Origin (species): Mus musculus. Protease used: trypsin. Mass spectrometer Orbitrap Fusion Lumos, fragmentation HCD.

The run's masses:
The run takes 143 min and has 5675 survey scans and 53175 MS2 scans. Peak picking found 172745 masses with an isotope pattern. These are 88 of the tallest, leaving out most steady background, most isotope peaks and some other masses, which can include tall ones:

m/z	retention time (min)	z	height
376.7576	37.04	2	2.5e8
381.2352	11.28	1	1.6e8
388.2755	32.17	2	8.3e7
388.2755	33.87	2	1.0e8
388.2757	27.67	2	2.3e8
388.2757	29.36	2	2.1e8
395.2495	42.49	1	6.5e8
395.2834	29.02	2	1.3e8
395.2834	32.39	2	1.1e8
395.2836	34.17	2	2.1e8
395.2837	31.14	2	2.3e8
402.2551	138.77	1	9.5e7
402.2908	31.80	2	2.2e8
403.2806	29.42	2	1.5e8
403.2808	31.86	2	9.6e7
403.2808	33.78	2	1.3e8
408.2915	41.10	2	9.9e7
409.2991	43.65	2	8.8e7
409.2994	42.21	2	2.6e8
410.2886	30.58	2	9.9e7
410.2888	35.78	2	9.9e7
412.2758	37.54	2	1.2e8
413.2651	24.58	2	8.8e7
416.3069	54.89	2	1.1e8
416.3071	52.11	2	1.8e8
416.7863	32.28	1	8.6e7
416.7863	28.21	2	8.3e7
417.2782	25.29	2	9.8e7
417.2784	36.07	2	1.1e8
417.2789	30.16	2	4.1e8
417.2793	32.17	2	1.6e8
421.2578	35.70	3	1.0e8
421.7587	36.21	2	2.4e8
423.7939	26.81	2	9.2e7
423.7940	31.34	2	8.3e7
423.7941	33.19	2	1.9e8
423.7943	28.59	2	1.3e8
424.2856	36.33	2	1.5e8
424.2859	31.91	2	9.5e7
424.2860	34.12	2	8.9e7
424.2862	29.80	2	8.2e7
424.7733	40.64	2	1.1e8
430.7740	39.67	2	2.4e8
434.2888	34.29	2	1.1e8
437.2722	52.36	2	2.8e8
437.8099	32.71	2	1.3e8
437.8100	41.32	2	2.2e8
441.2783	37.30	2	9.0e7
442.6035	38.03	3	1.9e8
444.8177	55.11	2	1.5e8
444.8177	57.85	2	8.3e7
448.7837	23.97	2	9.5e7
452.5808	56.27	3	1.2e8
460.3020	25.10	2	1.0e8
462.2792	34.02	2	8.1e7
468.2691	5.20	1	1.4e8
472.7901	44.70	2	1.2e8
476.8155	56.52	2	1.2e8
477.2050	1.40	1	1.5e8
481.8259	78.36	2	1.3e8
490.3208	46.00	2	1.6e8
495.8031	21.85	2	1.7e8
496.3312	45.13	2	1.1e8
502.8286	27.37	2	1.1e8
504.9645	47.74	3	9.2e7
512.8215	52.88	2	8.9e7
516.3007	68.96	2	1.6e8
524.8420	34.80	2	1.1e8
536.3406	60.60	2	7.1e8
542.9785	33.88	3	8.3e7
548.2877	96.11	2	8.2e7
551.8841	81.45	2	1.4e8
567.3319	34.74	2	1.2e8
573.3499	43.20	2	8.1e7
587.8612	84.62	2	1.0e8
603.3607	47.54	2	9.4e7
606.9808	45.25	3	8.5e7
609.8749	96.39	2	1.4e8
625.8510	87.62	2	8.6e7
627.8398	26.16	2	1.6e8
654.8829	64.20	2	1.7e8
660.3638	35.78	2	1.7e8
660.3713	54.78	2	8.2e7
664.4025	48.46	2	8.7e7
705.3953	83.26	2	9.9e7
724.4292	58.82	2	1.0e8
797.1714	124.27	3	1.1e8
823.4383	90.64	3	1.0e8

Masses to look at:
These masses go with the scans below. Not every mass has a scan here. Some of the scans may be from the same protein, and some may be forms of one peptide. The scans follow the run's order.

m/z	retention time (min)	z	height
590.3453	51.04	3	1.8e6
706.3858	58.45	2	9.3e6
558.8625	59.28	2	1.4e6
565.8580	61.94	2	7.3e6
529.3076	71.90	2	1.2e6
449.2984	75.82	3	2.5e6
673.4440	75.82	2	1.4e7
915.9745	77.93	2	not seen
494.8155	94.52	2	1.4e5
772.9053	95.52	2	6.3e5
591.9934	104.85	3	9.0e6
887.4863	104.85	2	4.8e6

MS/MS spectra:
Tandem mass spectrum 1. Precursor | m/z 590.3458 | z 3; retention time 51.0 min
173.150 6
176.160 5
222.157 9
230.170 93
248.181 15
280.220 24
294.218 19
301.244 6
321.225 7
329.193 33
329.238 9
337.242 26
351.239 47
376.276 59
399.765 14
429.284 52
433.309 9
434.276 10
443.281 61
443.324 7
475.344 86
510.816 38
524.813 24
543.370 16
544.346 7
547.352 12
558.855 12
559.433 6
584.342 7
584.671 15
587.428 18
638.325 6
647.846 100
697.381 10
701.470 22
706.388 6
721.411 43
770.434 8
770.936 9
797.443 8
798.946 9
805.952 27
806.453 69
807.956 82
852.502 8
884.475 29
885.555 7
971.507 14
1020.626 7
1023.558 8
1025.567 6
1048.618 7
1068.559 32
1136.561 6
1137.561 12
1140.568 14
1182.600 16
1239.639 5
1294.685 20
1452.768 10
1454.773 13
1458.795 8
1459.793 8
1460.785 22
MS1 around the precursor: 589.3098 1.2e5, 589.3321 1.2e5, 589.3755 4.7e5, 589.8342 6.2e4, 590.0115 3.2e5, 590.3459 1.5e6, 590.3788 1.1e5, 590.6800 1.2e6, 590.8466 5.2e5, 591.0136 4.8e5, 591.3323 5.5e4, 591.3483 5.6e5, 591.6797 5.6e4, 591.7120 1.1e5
Best candidate: (tmt)-K(tmt)NPSYMDVK(tmt) (0.99)
Peak identities:
ion	m/z
y1	376.276
y2	475.344
y4	721.411
y5	884.475
y6	971.507
y7	1068.559
y8	1182.600
b1	587.428
b1++	294.218
b2	701.470
b2++	351.239
b3++	399.765
b4	885.555
b4++	443.281
b5	1048.618
b5++	524.813
b7	1294.685
b7++	647.846
b8++	697.381
b4-H2O++	434.276
a1	559.433
a5	1020.626
prec-H2O+++	584.342
prec-NH3+++	584.671
intact tag	230.170

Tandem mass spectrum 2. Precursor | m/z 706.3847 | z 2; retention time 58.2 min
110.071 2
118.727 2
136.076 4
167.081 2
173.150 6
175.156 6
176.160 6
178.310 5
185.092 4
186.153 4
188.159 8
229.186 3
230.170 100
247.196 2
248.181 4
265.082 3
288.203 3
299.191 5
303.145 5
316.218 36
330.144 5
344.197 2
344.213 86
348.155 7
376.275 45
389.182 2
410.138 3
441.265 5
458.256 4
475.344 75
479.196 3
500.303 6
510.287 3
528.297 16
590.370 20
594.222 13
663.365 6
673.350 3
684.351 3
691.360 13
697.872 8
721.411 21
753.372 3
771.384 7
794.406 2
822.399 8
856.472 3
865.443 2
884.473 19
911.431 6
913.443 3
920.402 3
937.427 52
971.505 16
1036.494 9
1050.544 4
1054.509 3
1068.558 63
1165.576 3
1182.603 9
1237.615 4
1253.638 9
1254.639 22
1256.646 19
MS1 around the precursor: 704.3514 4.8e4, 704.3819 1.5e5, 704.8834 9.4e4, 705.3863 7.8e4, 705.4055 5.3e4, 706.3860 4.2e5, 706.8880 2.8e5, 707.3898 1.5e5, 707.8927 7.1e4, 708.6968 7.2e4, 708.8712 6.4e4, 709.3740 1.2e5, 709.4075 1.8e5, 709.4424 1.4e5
Relative to scan 1, this peptide measures about 357.26 Da lighter. The peaks in common include that scan's y1, y2, y4, y5, y6 and y7. Shifted by that mass: scan 1's b2 to 344.213 (b1 here), b4 to 528.297 (b3 here), b5 to 691.360 (b4 here), b7 to 937.427 (b6 here).
Best candidate: (tmt)-NPSYMDVK(tmt) (0.99)
Peak identities:
ion	m/z
y1	376.275
y2	475.344
y3	590.370
y4	721.411
y5	884.473
y6	971.505
y7	1068.558
b1	344.213
b2	441.265
b3	528.297
b4	691.360
b5	822.399
b6	937.427
b7	1036.494
y7-H2O	1050.544
b3-H2O	510.287
b4-H2O	673.350
b6-NH3	920.402
a1	316.218
a3	500.303
a4	663.365
a5	794.406
prec-NH3++	697.872
int. PS-H2O	167.081
int. PS	185.092
int. PSY-H2O	330.144
int. PSY	348.155
int. YMD	410.138
int. PSYM	479.196
int. PSYMD	594.222
imm Y	136.076
intact tag	230.170

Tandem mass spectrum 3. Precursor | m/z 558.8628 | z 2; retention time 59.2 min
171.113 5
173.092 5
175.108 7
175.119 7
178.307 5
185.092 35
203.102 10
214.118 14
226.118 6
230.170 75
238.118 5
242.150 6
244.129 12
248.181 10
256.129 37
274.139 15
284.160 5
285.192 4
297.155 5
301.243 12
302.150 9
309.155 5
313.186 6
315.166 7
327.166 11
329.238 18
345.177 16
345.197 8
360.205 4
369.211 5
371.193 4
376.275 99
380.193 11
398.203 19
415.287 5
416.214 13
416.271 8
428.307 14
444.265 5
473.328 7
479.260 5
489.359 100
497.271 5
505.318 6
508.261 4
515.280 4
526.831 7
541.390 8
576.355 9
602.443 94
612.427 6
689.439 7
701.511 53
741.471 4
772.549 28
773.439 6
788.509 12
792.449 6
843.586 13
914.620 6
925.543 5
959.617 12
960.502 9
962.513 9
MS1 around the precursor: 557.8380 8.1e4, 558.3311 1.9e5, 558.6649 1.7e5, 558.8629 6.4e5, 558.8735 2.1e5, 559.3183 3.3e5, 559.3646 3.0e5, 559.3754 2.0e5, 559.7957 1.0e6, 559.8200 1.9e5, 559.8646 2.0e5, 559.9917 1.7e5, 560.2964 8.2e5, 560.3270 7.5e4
Best candidate: TTAAAVILK(tmt) (0.99)
Peak identities:
ion	m/z
y1	376.275
y2	489.359
y3	602.443
y4	701.511
y5	772.549
y6	843.586
y7	914.620
b2	203.102
b3	274.139
b4	345.177
b5	416.214
b6	515.280
b2-H2O	185.092
b3-H2O	256.129
b4-H2O	327.166
b5-H2O	398.203
b6-H2O	497.271
a2	175.108
int. AV	171.113
int. TA	173.092
int. AAA	214.118
int. TAA-H2O	226.118
int. AAV	242.150
int. TAA	244.129
int. AAAV	313.186
int. TAAA	315.166
intact tag	230.170

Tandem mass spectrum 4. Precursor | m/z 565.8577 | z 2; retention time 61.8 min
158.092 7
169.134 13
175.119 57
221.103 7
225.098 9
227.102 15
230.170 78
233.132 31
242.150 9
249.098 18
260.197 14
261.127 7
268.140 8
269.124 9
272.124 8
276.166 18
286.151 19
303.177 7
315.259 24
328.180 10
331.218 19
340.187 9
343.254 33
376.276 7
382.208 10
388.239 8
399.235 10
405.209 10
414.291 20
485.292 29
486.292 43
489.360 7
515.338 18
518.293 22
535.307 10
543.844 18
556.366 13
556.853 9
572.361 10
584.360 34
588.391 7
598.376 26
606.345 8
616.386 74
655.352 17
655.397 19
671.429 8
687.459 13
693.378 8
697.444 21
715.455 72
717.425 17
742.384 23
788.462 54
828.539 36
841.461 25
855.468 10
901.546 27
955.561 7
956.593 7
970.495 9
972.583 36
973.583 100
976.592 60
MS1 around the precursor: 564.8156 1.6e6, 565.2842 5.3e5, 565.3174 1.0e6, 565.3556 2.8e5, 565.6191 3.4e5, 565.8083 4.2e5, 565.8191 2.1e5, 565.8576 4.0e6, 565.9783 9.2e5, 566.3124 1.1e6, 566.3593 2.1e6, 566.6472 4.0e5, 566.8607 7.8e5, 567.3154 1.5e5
Best candidate: (tmt)-LATTVLQR (0.99)
Peak identities:
ion	m/z
y1	175.119
y2	303.177
y6	717.425
y7	788.462
b1	343.254
b2	414.291
b3	515.338
b4	616.386
b5	715.455
b6	828.539
b7	956.593
y1-NH3	158.092
y2-NH3	286.151
y3-NH3	399.235
b4-H2O	598.376
b5-H2O	697.444
a1	315.259
a4	588.391
a5	687.459
prec-H2O++	556.853
intact tag	230.170

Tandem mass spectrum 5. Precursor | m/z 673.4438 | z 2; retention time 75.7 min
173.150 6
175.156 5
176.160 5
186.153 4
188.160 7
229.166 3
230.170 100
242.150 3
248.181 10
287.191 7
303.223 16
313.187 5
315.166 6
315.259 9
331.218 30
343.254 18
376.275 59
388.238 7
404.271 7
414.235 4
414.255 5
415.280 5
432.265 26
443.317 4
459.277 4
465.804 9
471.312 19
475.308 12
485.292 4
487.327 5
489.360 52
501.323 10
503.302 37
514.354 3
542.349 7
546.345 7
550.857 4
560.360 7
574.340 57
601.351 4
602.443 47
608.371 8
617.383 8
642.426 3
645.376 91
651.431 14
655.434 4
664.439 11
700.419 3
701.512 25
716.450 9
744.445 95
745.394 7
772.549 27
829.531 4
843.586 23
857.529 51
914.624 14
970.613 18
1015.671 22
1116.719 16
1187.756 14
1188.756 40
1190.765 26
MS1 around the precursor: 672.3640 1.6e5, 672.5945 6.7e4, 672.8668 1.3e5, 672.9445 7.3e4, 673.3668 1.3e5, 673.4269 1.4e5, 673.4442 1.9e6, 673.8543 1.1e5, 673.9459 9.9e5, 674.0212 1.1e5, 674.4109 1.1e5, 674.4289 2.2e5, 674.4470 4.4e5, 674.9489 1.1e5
Compared with scan 3, this peptide measures about 229.16 Da heavier. The peaks in common include that scan's y1, y2, y3, y4, y5, y6 and y7. Shifted by that mass: scan 3's b2 to 432.265, b3 to 503.302, b4 to 574.340, b5 to 645.376, b6 to 744.445.
Best candidate: (tmt)-TTAAAVILK(tmt) (0.99)
Peak identities:
ion	m/z
y1	376.275
y2	489.360
y3	602.443
y4	701.512
y5	772.549
y6	843.586
y7	914.624
y8	1015.671
b1	331.218
b2	432.265
b3	503.302
b4	574.340
b5	645.376
b6	744.445
b7	857.529
b8	970.613
b2-H2O	414.255
b3-H2O	485.292
a1	303.223
a2	404.271
a3	475.308
a4	546.345
a5	617.383
a6	716.450
a7	829.531
prec-H2O++	664.439
int. AAV	242.150
int. AAAV	313.187
int. TAAA	315.166
intact tag	230.170

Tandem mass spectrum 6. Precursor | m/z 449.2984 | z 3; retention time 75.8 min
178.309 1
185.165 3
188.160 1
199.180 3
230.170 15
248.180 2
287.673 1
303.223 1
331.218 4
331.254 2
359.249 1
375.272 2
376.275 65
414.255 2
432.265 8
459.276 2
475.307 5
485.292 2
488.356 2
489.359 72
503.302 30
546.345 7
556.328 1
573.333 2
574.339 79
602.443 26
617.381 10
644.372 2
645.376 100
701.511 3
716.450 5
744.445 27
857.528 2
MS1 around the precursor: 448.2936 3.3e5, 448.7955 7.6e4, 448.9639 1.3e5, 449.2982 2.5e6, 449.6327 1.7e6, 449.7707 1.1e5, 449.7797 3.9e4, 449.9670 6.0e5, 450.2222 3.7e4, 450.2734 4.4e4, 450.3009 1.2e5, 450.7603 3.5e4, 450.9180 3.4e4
The same neutral mass as scan 5, at another charge and at about the same time. Shared peaks include scan 5's b4, b5, b6, b7, y1, y2, y3 and y4.
Best candidate: (tmt)-TTAAAVILK(tmt) (0.99)
Peak identities:
ion	m/z
y1	376.275
y2	489.359
y3	602.443
y4	701.511
b1	331.218
b2	432.265
b3	503.302
b4	574.339
b5	645.376
b6	744.445
b7	857.528
y1-NH3	359.249
b2-H2O	414.255
b3-H2O	485.292
b4-H2O	556.328
a1	303.223
a3	475.307
a4	546.345
a5	617.381
a6	716.450
intact tag	230.170

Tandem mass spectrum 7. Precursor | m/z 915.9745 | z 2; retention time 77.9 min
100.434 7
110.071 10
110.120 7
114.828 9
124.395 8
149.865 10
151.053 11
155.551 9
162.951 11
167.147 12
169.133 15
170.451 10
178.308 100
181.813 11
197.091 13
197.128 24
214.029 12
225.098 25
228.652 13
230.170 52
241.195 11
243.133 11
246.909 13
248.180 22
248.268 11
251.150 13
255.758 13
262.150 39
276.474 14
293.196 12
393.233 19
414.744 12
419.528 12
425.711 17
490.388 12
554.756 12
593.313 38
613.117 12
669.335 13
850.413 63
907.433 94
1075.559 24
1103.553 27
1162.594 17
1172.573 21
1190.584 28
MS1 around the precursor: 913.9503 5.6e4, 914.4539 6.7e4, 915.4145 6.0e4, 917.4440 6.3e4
Best candidate: (tmt)-YAEAGEGPVSHLATTV (0.80)
Peak identities:
ion	m/z
b1	393.233
b3	593.313
b6	850.413
b7	907.433
b9	1103.553
b10	1190.584
b10-H2O	1172.573
a9	1075.559
a10	1162.594
imm H	110.071
intact tag	230.170

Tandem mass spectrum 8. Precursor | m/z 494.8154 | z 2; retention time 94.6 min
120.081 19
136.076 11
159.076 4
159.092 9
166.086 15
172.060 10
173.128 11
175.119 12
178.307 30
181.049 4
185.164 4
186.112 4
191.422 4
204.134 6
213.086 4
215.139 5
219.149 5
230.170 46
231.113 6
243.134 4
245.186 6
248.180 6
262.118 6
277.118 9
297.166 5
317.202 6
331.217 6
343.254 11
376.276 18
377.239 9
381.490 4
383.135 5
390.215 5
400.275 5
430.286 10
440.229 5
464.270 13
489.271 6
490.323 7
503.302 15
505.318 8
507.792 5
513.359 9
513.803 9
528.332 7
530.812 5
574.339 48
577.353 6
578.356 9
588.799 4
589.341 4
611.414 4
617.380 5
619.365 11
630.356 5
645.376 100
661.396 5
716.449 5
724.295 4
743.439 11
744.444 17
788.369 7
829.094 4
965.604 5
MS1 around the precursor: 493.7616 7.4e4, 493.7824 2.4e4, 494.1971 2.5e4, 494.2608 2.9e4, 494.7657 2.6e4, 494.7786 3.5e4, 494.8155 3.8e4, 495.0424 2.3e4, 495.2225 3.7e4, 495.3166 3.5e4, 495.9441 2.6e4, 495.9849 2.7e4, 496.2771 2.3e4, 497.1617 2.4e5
Compared with scan 5, the neutral mass is about 357.26 Da lighter. Shared peaks include scan 5's b1, b3, b4, b5 and b6. Shifted by that mass: that scan's y3 to 245.186 (y2 here).
Best candidate: (tmt)-TTAAAVIL (0.95)
Peak identities:
ion	m/z
y2	245.186
b1	331.217
b3	503.302
b4	574.339
b5	645.376
b6	744.444
a5	617.380
a6	716.449
intact tag	230.170

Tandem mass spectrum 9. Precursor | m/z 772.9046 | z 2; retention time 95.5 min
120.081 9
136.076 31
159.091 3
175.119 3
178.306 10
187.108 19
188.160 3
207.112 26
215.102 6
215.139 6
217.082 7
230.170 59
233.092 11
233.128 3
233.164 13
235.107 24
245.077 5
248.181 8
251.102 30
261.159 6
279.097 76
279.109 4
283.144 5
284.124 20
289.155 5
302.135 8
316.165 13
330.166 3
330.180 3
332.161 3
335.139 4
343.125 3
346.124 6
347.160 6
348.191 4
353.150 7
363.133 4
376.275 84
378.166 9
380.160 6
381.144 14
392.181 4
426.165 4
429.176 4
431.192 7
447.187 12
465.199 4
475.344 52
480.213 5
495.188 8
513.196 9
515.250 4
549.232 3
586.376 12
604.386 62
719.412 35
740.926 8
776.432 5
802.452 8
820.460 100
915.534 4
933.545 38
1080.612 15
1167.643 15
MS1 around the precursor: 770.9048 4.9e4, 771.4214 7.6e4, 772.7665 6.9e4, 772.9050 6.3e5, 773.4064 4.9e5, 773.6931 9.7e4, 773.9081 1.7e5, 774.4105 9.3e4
Best candidate: YDVSFITDEVK(tmt) (0.99)
Peak identities:
ion	m/z
y1	376.275
y2	475.344
y3	604.386
y4	719.412
y5	820.460
y6	933.545
y7	1080.612
y8	1167.643
b2	279.097
b3	378.166
b4	465.199
y3-H2O	586.376
y5-H2O	802.452
y6-H2O	915.534
b4-H2O	447.187
a2	251.102
int. VS	187.108
int. SF-CO	207.112
int. DV	215.102
int. IT	215.139
int. TD	217.082
int. FI-CO	233.164
int. SF	235.107
int. DE	245.077
int. FI	261.159
int. DVS-H2O	284.124
int. DVS	302.135
int. ITD	330.166
int. SFI-H2O	330.180
int. TDE	346.124
int. SFI	348.191
imm F	120.081
imm Y	136.076
intact tag	230.170

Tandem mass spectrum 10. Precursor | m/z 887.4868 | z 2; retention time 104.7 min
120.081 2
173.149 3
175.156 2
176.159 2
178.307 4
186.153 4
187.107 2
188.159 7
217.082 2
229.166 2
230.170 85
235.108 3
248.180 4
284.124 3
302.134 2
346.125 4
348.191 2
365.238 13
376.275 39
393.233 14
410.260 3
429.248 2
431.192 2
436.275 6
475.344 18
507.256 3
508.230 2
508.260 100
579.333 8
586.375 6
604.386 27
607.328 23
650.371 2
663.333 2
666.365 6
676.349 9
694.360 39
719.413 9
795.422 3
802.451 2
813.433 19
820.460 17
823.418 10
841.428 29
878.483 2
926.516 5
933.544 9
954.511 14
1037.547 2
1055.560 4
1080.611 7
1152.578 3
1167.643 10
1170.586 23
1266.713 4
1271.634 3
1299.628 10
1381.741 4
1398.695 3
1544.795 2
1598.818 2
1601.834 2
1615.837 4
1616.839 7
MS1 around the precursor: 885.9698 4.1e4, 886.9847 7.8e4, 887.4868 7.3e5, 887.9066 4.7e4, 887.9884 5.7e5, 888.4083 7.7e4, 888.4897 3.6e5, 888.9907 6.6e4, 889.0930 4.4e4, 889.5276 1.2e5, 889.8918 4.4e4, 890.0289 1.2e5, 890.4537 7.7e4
Compared with scan 9, this peptide measures about 229.16 Da heavier. Shared peaks include that scan's y1, y2, y3, y4, y5, y6, y7 and y8. Shifted by that mass: that scan's b2 to 508.260, b3 to 607.328, b4 to 694.360.
Best candidate: (tmt)-YDVSFITDEVK(tmt) (0.99)
Peak identities:
ion	m/z
y1	376.275
y2	475.344
y3	604.386
y4	719.413
y5	820.460
y6	933.544
y7	1080.611
y8	1167.643
y9	1266.713
y10	1381.741
b1	393.233
b2	508.260
b3	607.328
b4	694.360
b5	841.428
b6	954.511
b7	1055.560
b8	1170.586
b9	1299.628
b10	1398.695
y3-H2O	586.375
y5-H2O	802.451
b4-H2O	676.349
b5-H2O	823.418
b7-H2O	1037.547
b8-H2O	1152.578
a1	365.238
a3	579.333
a4	666.365
a5	813.433
a6	926.516
a9	1271.634
prec-H2O++	878.483
int. VS	187.107
int. TD	217.082
int. SF	235.108
int. DVS-H2O	284.124
int. DVS	302.134
int. TDE	346.125
int. SFI	348.191
imm F	120.081
intact tag	230.170

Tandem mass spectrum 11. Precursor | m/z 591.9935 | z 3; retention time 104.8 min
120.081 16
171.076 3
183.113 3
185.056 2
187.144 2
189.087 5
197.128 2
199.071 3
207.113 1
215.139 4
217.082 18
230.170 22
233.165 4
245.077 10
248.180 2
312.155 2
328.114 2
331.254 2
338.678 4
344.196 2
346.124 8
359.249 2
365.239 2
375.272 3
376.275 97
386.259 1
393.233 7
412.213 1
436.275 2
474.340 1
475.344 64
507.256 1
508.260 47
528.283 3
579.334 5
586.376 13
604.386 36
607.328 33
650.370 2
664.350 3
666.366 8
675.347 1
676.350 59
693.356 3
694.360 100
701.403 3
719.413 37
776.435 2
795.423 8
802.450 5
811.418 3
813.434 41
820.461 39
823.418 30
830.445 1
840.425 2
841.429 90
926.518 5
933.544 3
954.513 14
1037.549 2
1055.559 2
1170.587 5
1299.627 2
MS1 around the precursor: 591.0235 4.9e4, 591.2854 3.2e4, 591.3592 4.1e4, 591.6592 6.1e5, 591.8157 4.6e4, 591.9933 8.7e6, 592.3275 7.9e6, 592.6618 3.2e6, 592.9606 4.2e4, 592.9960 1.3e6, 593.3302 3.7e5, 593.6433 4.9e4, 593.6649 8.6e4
Same neutral mass as scan 10, at another charge and at about the same time. The peaks in common include that scan's b8, b9, y1, y2, y3, y4, y5 and y6.
Best candidate: (tmt)-YDVSFITDEVK(tmt) (0.99)
Peak identities:
ion	m/z
y1	376.275
y2	475.344
y3	604.386
y4	719.413
y5	820.461
y6	933.544
b1	393.233
b2	508.260
b3	607.328
b4	694.360
b5	841.429
b6	954.513
b7	1055.559
b8	1170.587
b9	1299.627
y1-NH3	359.249
y3-H2O	586.376
y4-H2O	701.403
y5-H2O	802.450
b4-H2O	676.350
b5-H2O	823.418
b7-H2O	1037.549
a1	365.239
a3	579.334
a4	666.366
a5	813.434
a6	926.518
int. IT-CO	187.144
int. TD-CO	189.087
int. IT-H2O	197.128
int. TD-H2O	199.071
int. IT	215.139
int. TD	217.082
int. DE	245.077
int. TDE-H2O	328.114
int. TDE	346.124
imm F	120.081
intact tag	230.170

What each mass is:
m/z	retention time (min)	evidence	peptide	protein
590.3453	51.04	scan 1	(tmt)-K(tmt)NPSYMDVK(tmt)	Mttp
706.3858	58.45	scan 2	(tmt)-NPSYMDVK(tmt)	Mttp
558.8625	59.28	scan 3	TTAAAVILK(tmt)	Mttp
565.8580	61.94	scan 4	(tmt)-LATTVLQR	Mttp
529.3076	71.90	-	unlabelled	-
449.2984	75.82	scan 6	(tmt)-TTAAAVILK(tmt)	Mttp
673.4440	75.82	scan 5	(tmt)-TTAAAVILK(tmt)	Mttp
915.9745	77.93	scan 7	(tmt)-YAEAGEGPVSHLATTV (uncertain)	Mttp, if the peptide is right
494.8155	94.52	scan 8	(tmt)-TTAAAVIL	Mttp
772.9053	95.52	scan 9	YDVSFITDEVK(tmt)	Mttp
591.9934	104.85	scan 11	(tmt)-YDVSFITDEVK(tmt)	Mttp
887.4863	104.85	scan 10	(tmt)-YDVSFITDEVK(tmt)	Mttp

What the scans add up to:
- Scans 1, 2, 3, 4, 5, 6, 8, 9, 10 and 11: 6 peptides of Microsomal triglyceride transfer protein large subunit (Mttp, O08601). These scans cover residues 503-521 and 541-557 of its 894 residues. Scan 7 may belong here too.